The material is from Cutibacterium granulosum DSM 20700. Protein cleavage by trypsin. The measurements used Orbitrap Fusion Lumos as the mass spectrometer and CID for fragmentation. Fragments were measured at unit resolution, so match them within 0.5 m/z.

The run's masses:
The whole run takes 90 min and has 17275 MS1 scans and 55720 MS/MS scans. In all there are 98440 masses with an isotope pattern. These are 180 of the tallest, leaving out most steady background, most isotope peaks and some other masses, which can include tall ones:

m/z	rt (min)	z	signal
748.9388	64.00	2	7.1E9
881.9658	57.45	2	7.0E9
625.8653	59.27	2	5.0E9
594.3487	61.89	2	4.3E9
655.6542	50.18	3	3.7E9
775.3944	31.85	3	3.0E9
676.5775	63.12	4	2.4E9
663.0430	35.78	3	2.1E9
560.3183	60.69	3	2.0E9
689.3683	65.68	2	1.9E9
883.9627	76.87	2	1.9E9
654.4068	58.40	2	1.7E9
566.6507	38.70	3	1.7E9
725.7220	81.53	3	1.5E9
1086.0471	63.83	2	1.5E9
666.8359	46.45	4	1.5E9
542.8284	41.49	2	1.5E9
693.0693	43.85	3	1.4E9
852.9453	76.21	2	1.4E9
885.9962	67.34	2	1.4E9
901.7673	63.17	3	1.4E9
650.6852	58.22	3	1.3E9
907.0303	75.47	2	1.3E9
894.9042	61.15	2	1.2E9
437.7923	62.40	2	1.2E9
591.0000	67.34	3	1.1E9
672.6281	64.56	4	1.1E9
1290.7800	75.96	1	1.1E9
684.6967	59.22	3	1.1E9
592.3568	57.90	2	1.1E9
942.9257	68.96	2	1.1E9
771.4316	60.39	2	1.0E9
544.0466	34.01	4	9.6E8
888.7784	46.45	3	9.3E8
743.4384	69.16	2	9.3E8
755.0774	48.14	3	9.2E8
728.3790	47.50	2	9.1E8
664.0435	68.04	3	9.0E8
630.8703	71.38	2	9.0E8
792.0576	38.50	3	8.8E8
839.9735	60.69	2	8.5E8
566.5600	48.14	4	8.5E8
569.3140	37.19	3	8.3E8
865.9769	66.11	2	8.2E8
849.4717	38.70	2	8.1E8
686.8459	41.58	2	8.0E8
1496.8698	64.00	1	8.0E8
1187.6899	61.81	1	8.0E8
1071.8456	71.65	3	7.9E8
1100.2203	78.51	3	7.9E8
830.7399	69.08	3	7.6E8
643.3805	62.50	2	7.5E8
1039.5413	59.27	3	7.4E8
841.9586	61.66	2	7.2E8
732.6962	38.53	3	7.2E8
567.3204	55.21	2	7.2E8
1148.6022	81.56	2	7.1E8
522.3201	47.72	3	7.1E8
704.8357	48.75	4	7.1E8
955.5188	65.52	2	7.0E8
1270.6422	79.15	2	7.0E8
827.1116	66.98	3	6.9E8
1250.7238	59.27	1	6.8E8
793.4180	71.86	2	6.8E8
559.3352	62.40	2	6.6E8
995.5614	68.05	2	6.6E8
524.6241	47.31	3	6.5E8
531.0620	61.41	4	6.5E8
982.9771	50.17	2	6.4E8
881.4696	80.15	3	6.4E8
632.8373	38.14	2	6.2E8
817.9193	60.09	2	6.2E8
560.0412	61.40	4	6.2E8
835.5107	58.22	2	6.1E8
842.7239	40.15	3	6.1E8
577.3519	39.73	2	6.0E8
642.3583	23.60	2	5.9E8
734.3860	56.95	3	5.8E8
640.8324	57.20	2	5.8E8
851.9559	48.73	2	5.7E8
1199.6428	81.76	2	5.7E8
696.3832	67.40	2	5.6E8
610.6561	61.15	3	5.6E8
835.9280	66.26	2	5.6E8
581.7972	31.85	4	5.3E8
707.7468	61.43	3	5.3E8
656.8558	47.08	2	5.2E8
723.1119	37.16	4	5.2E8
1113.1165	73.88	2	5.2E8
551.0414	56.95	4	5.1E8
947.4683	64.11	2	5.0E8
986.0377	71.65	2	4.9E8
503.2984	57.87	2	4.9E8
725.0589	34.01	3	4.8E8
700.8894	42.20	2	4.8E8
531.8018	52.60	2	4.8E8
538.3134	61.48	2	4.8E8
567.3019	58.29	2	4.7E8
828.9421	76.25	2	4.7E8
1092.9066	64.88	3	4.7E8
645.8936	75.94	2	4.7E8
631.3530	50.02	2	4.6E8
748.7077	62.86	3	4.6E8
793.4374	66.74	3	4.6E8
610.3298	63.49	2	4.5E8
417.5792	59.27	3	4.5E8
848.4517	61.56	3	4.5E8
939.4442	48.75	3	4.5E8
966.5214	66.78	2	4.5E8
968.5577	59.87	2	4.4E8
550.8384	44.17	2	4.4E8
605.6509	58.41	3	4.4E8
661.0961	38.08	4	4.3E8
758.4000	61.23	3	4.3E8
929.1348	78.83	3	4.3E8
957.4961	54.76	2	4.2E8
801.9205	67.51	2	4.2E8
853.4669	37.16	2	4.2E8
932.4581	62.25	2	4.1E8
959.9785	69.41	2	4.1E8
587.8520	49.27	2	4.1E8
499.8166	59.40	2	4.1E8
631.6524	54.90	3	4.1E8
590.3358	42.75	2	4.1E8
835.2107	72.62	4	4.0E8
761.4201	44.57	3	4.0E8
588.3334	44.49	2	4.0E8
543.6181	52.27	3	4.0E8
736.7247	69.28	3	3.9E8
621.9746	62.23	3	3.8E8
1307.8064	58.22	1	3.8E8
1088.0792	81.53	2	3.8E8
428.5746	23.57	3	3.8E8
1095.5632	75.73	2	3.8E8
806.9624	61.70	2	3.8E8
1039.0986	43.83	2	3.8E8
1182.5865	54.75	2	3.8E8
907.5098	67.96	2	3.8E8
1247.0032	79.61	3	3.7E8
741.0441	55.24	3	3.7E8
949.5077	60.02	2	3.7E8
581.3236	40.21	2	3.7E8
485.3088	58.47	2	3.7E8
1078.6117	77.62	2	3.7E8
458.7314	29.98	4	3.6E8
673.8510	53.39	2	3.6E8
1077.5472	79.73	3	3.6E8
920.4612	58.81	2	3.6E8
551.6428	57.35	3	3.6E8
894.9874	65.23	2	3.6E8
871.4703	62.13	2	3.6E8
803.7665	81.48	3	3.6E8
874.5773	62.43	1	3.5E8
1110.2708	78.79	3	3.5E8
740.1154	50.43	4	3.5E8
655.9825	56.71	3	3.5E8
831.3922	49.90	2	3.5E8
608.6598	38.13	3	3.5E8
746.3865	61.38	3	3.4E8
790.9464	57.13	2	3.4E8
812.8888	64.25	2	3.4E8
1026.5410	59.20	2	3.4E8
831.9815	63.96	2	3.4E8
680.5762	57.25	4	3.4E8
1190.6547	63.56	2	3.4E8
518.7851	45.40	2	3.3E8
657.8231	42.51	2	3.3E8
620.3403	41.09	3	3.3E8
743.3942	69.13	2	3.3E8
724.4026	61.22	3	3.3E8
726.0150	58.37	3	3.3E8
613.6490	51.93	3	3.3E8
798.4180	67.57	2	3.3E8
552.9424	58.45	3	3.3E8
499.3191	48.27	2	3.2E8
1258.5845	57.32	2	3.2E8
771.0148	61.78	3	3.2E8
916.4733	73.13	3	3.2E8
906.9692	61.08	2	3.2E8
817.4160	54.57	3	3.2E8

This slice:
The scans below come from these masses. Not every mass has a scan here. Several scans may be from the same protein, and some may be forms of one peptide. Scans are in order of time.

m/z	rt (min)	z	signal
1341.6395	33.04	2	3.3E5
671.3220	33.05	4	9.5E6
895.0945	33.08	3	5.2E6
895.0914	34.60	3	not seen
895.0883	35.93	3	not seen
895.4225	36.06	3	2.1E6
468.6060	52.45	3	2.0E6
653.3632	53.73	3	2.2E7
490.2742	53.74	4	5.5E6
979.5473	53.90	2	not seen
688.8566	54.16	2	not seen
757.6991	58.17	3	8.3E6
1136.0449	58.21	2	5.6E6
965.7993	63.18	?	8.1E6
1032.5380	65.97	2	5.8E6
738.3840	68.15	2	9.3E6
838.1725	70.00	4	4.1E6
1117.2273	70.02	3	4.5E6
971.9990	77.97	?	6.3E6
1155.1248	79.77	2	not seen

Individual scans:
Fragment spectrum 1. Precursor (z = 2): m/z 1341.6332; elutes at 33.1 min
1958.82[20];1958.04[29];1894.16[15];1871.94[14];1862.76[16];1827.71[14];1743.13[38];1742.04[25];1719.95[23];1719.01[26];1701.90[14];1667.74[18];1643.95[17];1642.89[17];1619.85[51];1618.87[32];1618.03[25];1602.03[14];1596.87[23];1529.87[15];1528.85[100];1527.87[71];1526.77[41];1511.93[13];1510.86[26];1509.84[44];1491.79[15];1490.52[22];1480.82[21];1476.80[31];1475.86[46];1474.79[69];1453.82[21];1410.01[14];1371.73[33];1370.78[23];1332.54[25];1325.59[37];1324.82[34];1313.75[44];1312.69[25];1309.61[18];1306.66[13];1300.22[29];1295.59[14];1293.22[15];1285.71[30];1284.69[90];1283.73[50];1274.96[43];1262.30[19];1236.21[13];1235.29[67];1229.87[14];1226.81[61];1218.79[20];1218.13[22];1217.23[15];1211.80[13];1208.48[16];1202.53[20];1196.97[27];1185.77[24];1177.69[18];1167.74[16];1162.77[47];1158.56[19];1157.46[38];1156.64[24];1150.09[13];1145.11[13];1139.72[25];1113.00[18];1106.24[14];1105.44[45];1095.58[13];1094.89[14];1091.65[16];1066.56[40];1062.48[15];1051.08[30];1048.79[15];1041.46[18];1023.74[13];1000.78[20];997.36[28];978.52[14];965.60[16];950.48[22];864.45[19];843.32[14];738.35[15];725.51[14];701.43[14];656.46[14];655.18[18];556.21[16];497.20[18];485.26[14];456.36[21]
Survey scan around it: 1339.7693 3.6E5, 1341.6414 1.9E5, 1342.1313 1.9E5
Peak identities:
mz,ion
456.36,b5
556.21,a6
655.18,b7
1041.46,b11
1156.64,b12
1202.53,y11
1295.59,b13-NH3
1312.69,b13
1332.54,p-H2O^2
1370.78,y13
1480.82,b15
1526.77,y14
1701.90,b17-NH3
1719.01,b17
1719.95,b17 iso1
Call: VDVAAQAASEVDRPAHTTGNDTDKDV (0.90)
Source protein: Tetrapyrrole methylase (L860_07505, A0A9X5R112)

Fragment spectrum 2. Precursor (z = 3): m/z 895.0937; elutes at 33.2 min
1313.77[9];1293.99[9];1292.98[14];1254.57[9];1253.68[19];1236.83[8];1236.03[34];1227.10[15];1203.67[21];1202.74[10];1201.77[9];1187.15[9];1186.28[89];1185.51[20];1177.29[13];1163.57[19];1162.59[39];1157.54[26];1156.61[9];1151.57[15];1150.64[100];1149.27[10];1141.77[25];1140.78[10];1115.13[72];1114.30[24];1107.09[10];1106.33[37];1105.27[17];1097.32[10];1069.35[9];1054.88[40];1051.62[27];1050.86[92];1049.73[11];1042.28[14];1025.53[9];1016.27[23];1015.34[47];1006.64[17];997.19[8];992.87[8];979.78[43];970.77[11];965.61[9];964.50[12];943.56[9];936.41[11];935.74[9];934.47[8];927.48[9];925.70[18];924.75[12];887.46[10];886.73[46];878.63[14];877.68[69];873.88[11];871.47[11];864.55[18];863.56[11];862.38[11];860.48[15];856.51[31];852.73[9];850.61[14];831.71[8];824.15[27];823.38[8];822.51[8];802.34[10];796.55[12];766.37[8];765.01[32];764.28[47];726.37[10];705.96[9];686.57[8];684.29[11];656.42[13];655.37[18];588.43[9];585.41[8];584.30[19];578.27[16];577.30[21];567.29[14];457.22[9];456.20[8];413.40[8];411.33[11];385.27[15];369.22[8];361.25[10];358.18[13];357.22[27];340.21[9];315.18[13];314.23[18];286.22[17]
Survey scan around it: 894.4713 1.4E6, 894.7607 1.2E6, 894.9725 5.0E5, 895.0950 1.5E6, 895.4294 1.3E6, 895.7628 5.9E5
Against scan 1, this peptide measures about 1.01 Da heavier. Recurring here: scan 1's b5, b7 and b12.
Peak identities:
mz,ion
286.22,a3
314.23,b3
361.25,y3
385.27,b4
456.20,b5
567.29,b6-NH3
577.30,y5
584.30,b6
585.41,b6 iso1
655.37,b7
686.57,y13^2
726.37,b8
764.28,y14^2
864.55,y8
871.47,y16^2
979.78,y18^2
1015.34,y19^2
1050.86,y20^2
1156.61,b12
1185.51,y23^2 or y11-H2O
1203.67,y11
Call: VDVAAQAASEVDRPAHTTGN(deam)DTDKDV (0.55); alternatively VDVAAQAASEVDR(cit)PAHTTGNDTDKDV (0.15); alternatively something unlisted (0.30)
Source protein: Tetrapyrrole methylase (L860_07505, A0A9X5R112), if the peptide is right

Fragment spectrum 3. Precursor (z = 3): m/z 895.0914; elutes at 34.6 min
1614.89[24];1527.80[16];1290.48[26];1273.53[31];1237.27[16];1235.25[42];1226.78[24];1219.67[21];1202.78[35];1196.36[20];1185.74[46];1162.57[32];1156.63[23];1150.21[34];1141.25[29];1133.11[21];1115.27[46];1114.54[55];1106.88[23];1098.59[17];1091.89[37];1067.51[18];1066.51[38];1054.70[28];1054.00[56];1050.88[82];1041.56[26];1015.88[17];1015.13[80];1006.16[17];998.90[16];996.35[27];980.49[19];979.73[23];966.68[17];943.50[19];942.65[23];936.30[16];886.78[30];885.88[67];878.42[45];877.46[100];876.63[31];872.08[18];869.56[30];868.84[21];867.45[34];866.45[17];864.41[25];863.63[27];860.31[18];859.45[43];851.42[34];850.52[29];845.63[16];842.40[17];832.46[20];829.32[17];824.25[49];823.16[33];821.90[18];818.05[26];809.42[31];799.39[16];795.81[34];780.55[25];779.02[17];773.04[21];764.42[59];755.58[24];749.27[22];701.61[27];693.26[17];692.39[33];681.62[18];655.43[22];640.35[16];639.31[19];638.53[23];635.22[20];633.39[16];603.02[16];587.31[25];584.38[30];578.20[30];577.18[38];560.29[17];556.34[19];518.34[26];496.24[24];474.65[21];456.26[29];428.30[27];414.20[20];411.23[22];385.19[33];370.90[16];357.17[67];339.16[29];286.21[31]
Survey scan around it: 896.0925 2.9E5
Against scan 1, the neutral mass is about 1.00 Da heavier. Shared peaks include that scan's b5, b7, b11 and b12.
Peak identities:
mz,ion
286.21,a3
385.19,b4
428.30,a5
456.26,b5
556.34,a6
560.29,y5-NH3
577.18,y5
584.38,b6
655.43,b7
692.39,y6
693.26,y6 iso1
764.42,y14^2
809.42,b16^2
821.90,y15^2
936.30,y17^2
942.65,b10
979.73,y18^2
996.35,b20^2
1015.13,y19^2
1041.56,b11
1050.88,y20^2
1054.00,b21^2
1066.51,y10
1067.51,y10 iso1
1114.54,y21^2
1150.21,y22^2
1156.63,b12
1185.74,y23^2
1235.25,y24^2
1527.80,y14
Call: VDVAAQAASEVDRPAHTTGN(deam)DTDKDV (0.90)
Source protein: Tetrapyrrole methylase (L860_07505, A0A9X5R112)

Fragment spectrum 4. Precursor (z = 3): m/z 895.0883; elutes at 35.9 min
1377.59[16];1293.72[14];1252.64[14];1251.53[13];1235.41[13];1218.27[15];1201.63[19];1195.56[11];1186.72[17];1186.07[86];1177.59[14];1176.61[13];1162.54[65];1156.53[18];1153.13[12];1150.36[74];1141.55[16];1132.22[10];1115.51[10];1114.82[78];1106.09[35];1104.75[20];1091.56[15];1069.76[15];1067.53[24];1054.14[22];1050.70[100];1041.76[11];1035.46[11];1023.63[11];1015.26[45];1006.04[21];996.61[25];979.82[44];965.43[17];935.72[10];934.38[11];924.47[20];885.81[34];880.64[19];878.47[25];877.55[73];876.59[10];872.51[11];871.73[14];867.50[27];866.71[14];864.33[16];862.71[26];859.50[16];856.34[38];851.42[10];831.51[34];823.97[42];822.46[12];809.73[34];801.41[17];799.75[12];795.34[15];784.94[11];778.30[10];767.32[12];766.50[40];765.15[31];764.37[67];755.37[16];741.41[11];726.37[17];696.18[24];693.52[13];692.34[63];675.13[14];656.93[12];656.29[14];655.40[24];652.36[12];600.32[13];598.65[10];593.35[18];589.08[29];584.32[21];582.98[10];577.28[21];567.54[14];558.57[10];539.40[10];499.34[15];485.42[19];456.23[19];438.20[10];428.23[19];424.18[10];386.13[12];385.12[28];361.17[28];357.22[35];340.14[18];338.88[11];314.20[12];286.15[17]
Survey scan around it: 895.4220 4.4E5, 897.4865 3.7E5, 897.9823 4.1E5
The same precursor as scan 3. The peaks in common include scan 3's y5, y6, y14^2, y18^2, y19^2, y20^2, y21^2 and y22^2.
Peak identities:
mz,ion
286.15,a3
314.20,b3
361.17,y3
385.12,b4
438.20,b5-H2O
456.23,b5
577.28,y5
584.32,b6
655.40,b7
656.93,b13^2
692.34,y6
693.52,y6 iso1
726.37,b8
764.37,y14^2
795.34,b9-H2O
809.73,b16^2
823.97,y24^3
864.33,y8
871.73,y16^2
924.47,b10-H2O
965.43,y9
979.82,y18^2
996.61,b20^2
1015.26,y19^2
1050.70,y20^2
1054.14,b21^2
1104.75,b22^2
1114.82,y21^2
1150.36,y22^2
1156.53,b12
Call: VDVAAQAASEVDRPAHTTGN(deam)DTDKDV (0.98)
Source protein: Tetrapyrrole methylase (L860_07505, A0A9X5R112)

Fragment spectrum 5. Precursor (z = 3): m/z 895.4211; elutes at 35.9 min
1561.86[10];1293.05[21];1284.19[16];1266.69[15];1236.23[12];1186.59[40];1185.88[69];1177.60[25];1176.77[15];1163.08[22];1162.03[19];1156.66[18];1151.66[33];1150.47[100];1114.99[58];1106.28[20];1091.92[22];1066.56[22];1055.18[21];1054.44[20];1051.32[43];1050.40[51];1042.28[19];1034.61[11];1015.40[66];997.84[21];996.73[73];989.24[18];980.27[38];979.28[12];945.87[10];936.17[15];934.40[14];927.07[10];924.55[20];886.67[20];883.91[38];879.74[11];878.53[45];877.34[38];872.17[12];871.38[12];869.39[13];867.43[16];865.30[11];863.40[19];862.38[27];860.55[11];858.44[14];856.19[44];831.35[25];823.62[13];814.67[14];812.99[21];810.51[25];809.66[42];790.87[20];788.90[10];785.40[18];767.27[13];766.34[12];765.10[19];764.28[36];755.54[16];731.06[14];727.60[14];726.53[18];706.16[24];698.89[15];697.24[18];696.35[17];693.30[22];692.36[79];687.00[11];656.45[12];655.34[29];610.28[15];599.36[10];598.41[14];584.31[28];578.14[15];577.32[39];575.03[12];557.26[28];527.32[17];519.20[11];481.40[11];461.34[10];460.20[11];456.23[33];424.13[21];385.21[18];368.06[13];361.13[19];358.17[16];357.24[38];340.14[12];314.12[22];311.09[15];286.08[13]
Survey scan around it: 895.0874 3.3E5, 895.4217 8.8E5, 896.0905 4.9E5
Peak identities:
mz,ion
314.12,b3
357.24,a4
361.13,y3
385.21,b4
456.23,b5
577.32,y5
578.14,y5 iso1
584.31,b6
655.34,b7
656.45,b7 iso1
692.36,y6
693.30,y6 iso1
726.53,b8
764.28,y14^2
809.66,b16^2
862.38,y25^3 or y16-H2O^2
871.38,y16^2
936.17,y17^2
996.73,b20^2
1015.40,y19^2
1050.40,y20^2
1066.56,y10
1114.99,y21^2
1150.47,y22^2
1156.66,b12
1162.03,b23^2
1185.88,y23^2
1293.05,y25^2
Call: VDVAAQAASEVDRPAHTTGN(deam)DTDKDV isolated at M+1 (0.25); alternatively something unlisted (0.75)
Source protein: Tetrapyrrole methylase (L860_07505, A0A9X5R112), if the peptide is right

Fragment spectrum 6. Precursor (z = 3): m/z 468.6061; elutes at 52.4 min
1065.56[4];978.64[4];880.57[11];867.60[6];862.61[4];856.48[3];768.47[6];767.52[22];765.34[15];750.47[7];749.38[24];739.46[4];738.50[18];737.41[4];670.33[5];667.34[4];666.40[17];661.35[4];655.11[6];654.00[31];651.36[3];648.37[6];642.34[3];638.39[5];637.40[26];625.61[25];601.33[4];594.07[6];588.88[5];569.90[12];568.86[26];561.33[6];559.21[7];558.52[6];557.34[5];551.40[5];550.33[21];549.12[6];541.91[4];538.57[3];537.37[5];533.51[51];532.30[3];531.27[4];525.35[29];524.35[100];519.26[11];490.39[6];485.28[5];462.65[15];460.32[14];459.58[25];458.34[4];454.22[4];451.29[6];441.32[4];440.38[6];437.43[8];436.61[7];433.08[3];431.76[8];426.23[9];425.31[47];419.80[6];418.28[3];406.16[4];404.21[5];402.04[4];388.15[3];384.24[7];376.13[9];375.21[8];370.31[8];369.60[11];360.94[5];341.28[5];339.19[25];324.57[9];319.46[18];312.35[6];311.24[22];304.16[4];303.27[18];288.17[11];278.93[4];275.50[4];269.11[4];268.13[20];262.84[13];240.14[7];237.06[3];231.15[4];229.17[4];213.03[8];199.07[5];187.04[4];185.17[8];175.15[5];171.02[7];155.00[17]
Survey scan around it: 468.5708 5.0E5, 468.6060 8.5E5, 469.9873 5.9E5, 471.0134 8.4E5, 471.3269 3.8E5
Peak identities:
mz,ion
155.00,b2
175.15,y1
240.14,a3
262.84,y4^2
268.13,b3
288.17,y2
311.24,a4
319.46,y5^2
339.19,b4
369.60,y6^2
418.28,b5-H2O
425.31,y3
426.23,y3 iso1
462.65,p-H2O^3
519.26,b6-H2O
524.35,y4
525.35,y4 iso1
533.51,y9^2
537.37,b6
568.86,y10^2
625.61,y11^2
637.40,y5
638.39,y5 iso1
648.37,b7-H2O
654.00,y12^2
666.40,b7
667.34,b7 iso1
738.50,y6
739.46,y6 iso1
749.38,b8-H2O
750.47,b8-H2O iso1
767.52,b8
768.47,b8 iso1
867.60,y7
880.57,b9
1065.56,y9
Call: PGLAPTETIVHLR (0.99)
Source protein: AsnC family transcriptional regulator (H641_02873, U1GL54)

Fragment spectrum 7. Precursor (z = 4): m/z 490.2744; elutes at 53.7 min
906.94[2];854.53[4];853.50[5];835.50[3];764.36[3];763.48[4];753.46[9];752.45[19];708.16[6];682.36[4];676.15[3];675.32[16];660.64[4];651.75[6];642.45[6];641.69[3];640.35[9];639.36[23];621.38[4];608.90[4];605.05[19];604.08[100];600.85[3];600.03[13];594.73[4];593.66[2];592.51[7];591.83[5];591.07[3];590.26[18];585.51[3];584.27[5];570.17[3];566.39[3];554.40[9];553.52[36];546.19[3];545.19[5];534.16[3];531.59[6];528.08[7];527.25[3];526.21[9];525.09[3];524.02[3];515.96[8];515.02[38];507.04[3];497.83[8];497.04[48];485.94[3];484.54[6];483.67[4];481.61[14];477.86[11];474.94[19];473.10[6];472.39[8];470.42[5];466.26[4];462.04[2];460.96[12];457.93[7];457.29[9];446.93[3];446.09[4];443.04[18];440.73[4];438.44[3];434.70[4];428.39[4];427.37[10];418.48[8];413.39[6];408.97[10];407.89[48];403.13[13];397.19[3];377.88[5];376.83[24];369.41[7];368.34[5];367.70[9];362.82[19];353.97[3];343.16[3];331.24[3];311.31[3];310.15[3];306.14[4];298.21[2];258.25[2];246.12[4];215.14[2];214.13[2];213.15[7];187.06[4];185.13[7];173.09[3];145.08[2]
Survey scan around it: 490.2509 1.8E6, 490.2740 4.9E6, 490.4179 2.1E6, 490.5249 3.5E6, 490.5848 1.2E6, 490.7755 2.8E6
Peak identities:
mz,ion
173.09,b2
310.15,b3
331.24,y3
376.83,b7^2
403.13,y10^3
427.37,b8^2
474.94,b9-H2O^2
497.04,y8^2
526.21,b5
527.25,b5 iso1
553.52,y9^2
604.08,y10^2
639.36,b6
640.35,b6 iso1
752.45,b7
753.46,b7 iso1
763.48,y6
853.50,b8
Call: TAHTDLLTITQYLRPSK (0.99)
Source protein: Lipoyl synthase (lipA, U1F8L6)

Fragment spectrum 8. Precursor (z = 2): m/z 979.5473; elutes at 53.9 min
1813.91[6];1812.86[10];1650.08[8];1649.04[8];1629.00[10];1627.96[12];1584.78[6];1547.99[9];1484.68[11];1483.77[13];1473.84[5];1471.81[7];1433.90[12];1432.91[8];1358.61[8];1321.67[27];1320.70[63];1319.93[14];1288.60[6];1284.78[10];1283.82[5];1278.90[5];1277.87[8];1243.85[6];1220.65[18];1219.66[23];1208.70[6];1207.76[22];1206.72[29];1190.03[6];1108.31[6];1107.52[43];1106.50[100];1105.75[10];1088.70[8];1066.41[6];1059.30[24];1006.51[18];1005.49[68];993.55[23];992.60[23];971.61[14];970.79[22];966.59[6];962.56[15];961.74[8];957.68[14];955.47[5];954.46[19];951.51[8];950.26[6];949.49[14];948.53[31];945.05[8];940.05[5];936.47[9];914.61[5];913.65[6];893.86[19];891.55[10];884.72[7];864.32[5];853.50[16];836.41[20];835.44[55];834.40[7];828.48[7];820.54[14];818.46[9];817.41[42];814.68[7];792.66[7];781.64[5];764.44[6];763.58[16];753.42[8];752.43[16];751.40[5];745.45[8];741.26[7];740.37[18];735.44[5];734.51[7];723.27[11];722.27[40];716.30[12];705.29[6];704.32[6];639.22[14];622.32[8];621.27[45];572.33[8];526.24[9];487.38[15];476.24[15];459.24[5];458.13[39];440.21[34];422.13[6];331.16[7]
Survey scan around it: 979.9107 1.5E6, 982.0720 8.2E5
Same neutral mass as scan 7, in a different charge state and at about the same time. The peaks in common include that scan's b5, b6, b7, b8, y3 and y6.
Peak identities:
mz,ion
331.16,y3
487.38,y4
526.24,b5
621.27,b6-H2O
622.32,b6-H2O iso1
639.22,b6
734.51,b7-H2O
745.45,y6-H2O
752.43,b7
753.42,b7 iso1
763.58,y6
764.44,y6 iso1
835.44,b8-H2O
836.41,b8-H2O iso1
853.50,b8
891.55,y7
948.53,b9-H2O
949.49,b9-H2O iso1
966.59,b9
970.79,p-H2O^2
992.60,y8
1088.70,y9-NH3
1105.75,y9
1206.72,y10
1207.76,y10 iso1
1319.93,y11
1358.61,b12
1432.91,y12
1471.81,b13
1547.99,y13
1627.96,b14
1629.00,b14 iso1
1649.04,y14
1650.08,y14 iso1
Call: TAHTDLLTITQYLRPSK (0.90)
Source protein: Lipoyl synthase (lipA, U1F8L6)

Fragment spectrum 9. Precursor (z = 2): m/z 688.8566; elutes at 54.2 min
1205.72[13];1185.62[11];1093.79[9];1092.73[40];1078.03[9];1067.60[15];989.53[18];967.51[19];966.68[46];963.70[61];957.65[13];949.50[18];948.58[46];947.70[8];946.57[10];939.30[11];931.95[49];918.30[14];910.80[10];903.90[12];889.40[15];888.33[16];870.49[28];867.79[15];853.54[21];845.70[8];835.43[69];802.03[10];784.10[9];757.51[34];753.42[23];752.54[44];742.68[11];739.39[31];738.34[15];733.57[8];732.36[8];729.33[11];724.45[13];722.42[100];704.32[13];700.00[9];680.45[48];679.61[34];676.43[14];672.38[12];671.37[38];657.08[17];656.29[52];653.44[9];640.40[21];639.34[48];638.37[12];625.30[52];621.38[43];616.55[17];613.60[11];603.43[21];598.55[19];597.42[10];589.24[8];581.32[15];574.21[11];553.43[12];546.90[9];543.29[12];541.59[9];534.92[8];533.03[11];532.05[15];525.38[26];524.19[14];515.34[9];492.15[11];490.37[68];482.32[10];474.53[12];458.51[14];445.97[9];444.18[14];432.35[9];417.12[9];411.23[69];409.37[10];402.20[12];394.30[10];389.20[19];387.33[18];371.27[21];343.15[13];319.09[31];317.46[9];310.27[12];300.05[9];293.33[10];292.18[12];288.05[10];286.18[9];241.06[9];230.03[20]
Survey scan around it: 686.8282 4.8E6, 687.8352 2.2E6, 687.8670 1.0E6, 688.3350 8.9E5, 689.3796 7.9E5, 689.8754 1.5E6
Compared with scan 7, the neutral mass is about 581.37 Da lighter. Shared peaks include scan 7's b6, b7 and b8.
Peak identities:
mz,ion
292.18,b3-H2O or y2-H2O
310.27,y2 or b3
411.23,y3 or b4
524.19,y4
621.38,b6-H2O
625.30,y5
639.34,b6
640.40,b6 iso1
679.61,p-H2O^2
738.34,y6
752.54,b7
753.42,b7 iso1
835.43,b8-H2O
853.54,b8
966.68,y8 or b9
1067.60,y9 or b10
Call: TAHTDLLTITQY (0.99)
Source protein: Lipoyl synthase (lipA, U1F8L6)

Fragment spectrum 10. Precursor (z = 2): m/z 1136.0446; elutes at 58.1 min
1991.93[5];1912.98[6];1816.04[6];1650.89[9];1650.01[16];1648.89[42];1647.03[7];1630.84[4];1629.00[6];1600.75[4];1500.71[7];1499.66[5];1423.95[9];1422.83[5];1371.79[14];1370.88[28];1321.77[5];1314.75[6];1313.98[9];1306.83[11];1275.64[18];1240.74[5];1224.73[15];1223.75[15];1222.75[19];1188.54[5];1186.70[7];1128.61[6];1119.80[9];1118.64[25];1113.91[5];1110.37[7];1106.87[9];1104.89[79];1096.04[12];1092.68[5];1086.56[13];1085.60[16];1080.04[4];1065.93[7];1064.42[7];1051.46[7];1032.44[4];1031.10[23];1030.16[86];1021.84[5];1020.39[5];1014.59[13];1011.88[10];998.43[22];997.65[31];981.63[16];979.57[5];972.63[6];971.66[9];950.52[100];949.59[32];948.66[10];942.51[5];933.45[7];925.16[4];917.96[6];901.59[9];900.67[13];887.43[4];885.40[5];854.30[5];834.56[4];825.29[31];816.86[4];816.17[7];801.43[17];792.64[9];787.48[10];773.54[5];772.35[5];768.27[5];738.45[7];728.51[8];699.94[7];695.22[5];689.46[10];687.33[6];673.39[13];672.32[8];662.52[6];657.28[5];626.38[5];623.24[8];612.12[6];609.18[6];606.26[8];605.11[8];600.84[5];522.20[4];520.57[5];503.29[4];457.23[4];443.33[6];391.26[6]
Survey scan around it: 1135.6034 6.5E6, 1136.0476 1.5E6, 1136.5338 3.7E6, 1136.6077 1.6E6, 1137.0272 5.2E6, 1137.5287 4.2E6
Peak identities:
mz,ion
612.12,y13^2
623.24,b5
672.32,y8
801.43,y9
825.29,y17^2
900.67,y10
901.59,y10 iso1
950.52,b8
971.66,y11
972.63,y11 iso1
1085.60,y12
1086.56,y12 iso1
1186.70,b10
1222.75,y13
1223.75,y13 iso1
1321.77,y14
1422.83,y15
1630.84,y17-H2O
1648.89,y17
1650.01,y17 iso1
Call: YSWADPETVHNAVEAGIAGGAR (0.99)
Source protein: Biotin synthase (bioB, A0A9X5R0E4)

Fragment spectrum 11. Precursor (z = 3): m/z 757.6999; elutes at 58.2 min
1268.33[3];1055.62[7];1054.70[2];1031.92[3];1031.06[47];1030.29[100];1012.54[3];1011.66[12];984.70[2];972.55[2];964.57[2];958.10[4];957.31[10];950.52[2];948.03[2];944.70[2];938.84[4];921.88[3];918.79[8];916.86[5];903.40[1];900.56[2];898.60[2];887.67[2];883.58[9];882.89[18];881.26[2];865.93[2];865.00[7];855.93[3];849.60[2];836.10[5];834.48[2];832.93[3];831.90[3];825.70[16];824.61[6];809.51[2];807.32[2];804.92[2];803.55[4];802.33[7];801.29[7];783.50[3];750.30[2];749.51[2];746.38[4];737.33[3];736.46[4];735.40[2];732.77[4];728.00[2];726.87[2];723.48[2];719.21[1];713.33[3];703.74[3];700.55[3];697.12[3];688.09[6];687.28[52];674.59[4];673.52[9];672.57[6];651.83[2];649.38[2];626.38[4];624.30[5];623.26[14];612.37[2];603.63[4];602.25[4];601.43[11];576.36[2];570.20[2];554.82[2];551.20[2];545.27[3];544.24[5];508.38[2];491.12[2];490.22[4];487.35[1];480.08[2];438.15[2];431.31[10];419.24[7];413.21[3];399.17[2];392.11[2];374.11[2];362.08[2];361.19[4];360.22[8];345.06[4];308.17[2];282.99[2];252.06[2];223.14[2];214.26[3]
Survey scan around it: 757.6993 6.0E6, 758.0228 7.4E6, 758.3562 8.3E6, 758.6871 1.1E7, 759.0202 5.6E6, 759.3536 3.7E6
Peak identities:
mz,ion
360.22,y4
413.21,y5-H2O
419.24,b3-H2O
431.31,y5
490.22,b4-H2O
491.12,b4-H2O iso1
544.24,y6
601.43,y7
602.25,y7 iso1
623.26,b5
624.30,b5 iso1
783.50,y9-H2O
836.10,b15^2
882.89,y18^2
883.58,y10-NH3
1054.70,y21^2
Call: YSWADPETVHNAVEAGIAGGAR (0.99)
Source protein: Biotin synthase (bioB, A0A9X5R0E4)

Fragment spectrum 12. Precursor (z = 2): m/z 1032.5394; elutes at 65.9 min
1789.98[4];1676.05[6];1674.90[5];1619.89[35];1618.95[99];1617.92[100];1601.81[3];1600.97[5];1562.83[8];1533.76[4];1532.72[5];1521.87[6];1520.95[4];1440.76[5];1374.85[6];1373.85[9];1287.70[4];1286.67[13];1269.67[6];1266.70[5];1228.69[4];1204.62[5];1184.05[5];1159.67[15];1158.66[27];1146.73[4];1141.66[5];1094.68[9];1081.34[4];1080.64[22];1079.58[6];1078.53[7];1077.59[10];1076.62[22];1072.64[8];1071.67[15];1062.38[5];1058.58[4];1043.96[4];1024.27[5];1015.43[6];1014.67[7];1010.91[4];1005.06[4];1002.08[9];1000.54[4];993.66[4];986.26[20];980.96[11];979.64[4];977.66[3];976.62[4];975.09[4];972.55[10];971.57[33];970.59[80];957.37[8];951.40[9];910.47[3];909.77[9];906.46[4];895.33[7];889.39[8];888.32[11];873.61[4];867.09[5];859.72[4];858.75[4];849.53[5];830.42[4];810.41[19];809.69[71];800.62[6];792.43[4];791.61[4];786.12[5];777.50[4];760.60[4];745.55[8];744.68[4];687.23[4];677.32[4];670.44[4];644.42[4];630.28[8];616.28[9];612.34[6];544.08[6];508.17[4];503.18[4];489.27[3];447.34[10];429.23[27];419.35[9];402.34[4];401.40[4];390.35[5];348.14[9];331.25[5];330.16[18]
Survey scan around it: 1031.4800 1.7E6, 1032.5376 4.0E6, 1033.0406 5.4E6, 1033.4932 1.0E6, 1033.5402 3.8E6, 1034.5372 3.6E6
Peak identities:
mz,ion
330.16,b3-H2O
348.14,b3
390.35,y4
419.35,a4
429.23,b4-H2O
447.34,b4
616.28,y6
745.55,y7
760.60,b7-H2O
809.69,y16^2
873.61,y9
906.46,b8
909.77,y18^2
970.59,y10
971.57,y10 iso1
976.62,b9-NH3
993.66,b9
1071.67,y11
1072.64,y11 iso1
1076.62,b10-H2O
1094.68,b10
1141.66,y12-NH3
1158.66,y12
1159.67,y12 iso1
1269.67,y13-NH3
1286.67,y13
1287.70,y13 iso1
1373.85,y14
1374.85,y14 iso1
1520.95,y15
1617.92,y16
1618.95,y16 iso1
1674.90,b16
1676.05,b16 iso1
1789.98,b17
Call: FVTVPFSQSTPGAELIDGAK (0.99)
Source protein: Iron ABC transporter substrate-binding protein (L860_08160, A0A9X5LST2)

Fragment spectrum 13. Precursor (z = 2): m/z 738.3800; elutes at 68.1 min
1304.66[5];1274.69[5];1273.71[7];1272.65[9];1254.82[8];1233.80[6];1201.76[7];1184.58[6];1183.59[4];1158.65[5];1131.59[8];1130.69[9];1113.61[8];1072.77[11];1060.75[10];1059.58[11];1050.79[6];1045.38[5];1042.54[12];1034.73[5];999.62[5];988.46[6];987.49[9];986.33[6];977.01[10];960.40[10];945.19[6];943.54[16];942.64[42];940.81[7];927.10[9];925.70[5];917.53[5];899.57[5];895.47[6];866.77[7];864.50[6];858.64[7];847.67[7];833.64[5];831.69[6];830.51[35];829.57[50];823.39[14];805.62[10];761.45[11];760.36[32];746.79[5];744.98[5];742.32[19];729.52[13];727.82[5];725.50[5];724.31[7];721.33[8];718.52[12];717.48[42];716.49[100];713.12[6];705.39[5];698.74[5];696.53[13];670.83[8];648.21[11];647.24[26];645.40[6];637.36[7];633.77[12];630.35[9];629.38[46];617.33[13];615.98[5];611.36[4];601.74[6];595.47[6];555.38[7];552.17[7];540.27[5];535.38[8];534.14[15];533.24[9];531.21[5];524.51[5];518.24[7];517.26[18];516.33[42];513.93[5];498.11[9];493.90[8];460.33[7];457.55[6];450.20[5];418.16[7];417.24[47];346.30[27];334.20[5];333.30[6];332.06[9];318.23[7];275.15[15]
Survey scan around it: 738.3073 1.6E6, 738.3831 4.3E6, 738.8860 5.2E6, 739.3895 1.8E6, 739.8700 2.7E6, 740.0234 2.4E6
Peak identities:
mz,ion
275.15,y3
318.23,b3
346.30,y4
417.24,y5
418.16,y5 iso1
516.33,y6
517.26,y6 iso1
534.14,b5
611.36,y7-H2O
629.38,y7
630.35,y7 iso1
647.24,b6
648.21,b6 iso1
716.49,y8
717.48,y8 iso1
729.52,p-H2O^2
742.32,b7-H2O
760.36,b7
761.45,b7 iso1
829.57,y9
942.64,y10
943.54,y10 iso1
960.40,b9
1059.58,b10
1130.69,b11
1131.59,b11 iso1
1158.65,y12
1183.59,b12-H2O
1201.76,b12
1272.65,b13
Call: SDDSELLSIVAAAGK (0.90)
Source protein: Biotin synthase (bioB, A0A9X5R0E4)

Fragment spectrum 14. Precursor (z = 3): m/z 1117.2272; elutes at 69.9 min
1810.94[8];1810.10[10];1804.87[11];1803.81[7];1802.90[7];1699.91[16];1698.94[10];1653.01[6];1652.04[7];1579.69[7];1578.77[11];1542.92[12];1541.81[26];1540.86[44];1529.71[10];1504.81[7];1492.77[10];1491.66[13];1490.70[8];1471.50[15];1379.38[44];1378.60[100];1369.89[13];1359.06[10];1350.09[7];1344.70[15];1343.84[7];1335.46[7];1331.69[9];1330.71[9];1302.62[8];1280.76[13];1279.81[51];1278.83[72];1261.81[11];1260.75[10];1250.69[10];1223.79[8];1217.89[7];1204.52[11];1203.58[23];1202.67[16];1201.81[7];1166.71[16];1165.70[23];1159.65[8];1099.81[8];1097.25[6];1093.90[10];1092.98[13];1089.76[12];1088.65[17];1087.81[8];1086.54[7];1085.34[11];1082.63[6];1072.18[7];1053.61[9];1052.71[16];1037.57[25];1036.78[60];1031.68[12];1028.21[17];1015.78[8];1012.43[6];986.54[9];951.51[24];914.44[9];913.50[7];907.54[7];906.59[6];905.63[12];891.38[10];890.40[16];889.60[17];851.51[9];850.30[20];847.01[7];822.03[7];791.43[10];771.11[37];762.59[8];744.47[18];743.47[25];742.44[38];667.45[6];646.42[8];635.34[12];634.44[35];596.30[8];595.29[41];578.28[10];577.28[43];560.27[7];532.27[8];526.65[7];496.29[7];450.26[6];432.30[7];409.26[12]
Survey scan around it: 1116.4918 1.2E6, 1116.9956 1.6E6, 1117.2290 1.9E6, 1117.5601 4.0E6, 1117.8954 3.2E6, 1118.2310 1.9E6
Peak identities:
mz,ion
409.26,b4
496.29,b5
577.28,b6-H2O
578.28,b6-H2O iso1
595.29,b6
596.30,b6 iso1
634.44,y5
635.34,y5 iso1
771.11,y14^2
791.43,b8
850.30,y16^2
905.63,b9 or b17^2
914.44,y17^2
951.51,y8
1036.78,y19^2
1052.71,b10 or y29^3
1088.65,y9
1089.76,y9 iso1
1159.65,y10
1165.70,b11
1166.71,b11 iso1
1250.69,b24^2
1260.75,b12-H2O
1261.81,b12-NH3
1278.83,b12
1279.81,b12 iso1
1330.71,y12
1331.69,y12 iso1
1359.06,b26^2
1378.60,y25^2
1471.50,y27^2
1504.81,b14-H2O
1540.86,y14
1541.81,y14 iso1
1652.04,b15
1653.01,b15 iso1
1698.94,y16
1810.10,b17
Call: HGVDSVPVNFLLPFEGTPLGNAHTTDNFTPR (0.99)
Source protein: Biotin synthase (bioB, A0A9X5R0E4)

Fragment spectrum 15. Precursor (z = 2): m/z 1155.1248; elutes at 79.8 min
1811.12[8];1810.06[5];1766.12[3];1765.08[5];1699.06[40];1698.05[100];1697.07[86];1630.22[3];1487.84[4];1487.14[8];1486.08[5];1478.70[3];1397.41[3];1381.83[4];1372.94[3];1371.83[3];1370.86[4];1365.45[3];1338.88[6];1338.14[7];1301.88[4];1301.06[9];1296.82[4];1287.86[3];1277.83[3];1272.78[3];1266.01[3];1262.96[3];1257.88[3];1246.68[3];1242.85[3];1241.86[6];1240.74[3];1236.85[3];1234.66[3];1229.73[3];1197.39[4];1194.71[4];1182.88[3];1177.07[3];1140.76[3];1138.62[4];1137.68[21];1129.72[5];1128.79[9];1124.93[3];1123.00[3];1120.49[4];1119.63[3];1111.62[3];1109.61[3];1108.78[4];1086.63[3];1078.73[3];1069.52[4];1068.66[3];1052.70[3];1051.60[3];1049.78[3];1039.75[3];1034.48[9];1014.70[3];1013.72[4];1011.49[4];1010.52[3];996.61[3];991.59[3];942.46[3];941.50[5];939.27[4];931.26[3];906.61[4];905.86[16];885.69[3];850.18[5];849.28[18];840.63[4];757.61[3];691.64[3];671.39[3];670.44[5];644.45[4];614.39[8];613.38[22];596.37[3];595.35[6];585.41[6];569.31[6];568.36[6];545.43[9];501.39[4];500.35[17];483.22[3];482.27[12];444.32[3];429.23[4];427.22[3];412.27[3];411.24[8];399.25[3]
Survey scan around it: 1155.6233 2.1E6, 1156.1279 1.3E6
Peak identities:
mz,ion
411.24,b3-H2O
429.23,b3
444.32,y4
482.27,b4-H2O
483.22,b4-H2O iso1
500.35,b4
501.39,b4 iso1
545.43,y5
585.41,a5
595.35,b5-H2O
596.37,b5-H2O iso1
613.38,b5
614.39,b5 iso1
644.45,y6
757.61,y7
849.28,y15^2
885.69,y8
905.86,y16^2
1013.72,y9
1034.48,y18^2
1051.60,b9-NH3
1068.66,b9
1128.79,y10
1129.72,y10 iso1
1241.86,y11
1242.85,y11 iso1
1296.82,b11
1370.86,y12
1371.83,y12 iso1
1697.07,y15
1698.05,y15 iso1
1765.08,b15
1766.12,b15 iso1
1810.06,y16
Call: ELWALPNDELDQQLVTLLAK (0.99)
Source protein: AsnC family transcriptional regulator (H641_02873, U1GL54)

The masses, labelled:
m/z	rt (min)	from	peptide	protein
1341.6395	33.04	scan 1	VDVAAQAASEVDRPAHTTGNDTDKDV	Tetrapyrrole methylase (A0A9X5R112)
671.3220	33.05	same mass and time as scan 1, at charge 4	VDVAAQAASEVDRPAHTTGNDTDKDV	Tetrapyrrole methylase (A0A9X5R112)
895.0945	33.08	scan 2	VDVAAQAASEVDRPAHTTGN(deam)DTDKDV (uncertain)	Tetrapyrrole methylase (A0A9X5R112), if the peptide is right
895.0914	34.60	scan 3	VDVAAQAASEVDRPAHTTGN(deam)DTDKDV	Tetrapyrrole methylase (A0A9X5R112)
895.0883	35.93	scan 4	VDVAAQAASEVDRPAHTTGN(deam)DTDKDV	Tetrapyrrole methylase (A0A9X5R112)
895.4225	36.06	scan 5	VDVAAQAASEVDRPAHTTGN(deam)DTDKDV isolated at M+1 (only a guess)	Tetrapyrrole methylase (A0A9X5R112), if the peptide is right
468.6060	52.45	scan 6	PGLAPTETIVHLR	AsnC family transcriptional regulator (U1GL54)
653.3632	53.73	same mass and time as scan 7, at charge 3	TAHTDLLTITQYLRPSK	lipA
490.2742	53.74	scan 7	TAHTDLLTITQYLRPSK	lipA
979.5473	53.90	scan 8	TAHTDLLTITQYLRPSK	lipA
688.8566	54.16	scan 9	TAHTDLLTITQY	lipA
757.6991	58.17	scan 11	YSWADPETVHNAVEAGIAGGAR	bioB
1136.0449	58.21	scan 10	YSWADPETVHNAVEAGIAGGAR	bioB
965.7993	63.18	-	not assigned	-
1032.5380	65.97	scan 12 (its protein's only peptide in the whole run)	FVTVPFSQSTPGAELIDGAK	Iron ABC transporter substrate-binding protein (A0A9X5LST2) (rests on one peptide)
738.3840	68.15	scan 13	SDDSELLSIVAAAGK	bioB
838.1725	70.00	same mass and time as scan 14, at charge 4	HGVDSVPVNFLLPFEGTPLGNAHTTDNFTPR	bioB
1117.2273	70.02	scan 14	HGVDSVPVNFLLPFEGTPLGNAHTTDNFTPR	bioB
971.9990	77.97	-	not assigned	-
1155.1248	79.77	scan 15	ELWALPNDELDQQLVTLLAK	AsnC family transcriptional regulator (U1GL54)

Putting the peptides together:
- Scans 6 and 15: 2 peptides of AsnC family transcriptional regulator (H641_02873, U1GL54). These scans cover residues 165-184 and 294-306 of its 337 residues.
- Scans 7, 8 and 9: 2 peptides of Lipoyl synthase (lipA, U1F8L6). These scans cover residues 238-254 of its 330 residues.
- Scans 10, 11, 13 and 14: 3 peptides of Biotin synthase (bioB, A0A9X5R0E4). These scans cover residues 27-41, 84-105 and 225-255 of its 361 residues.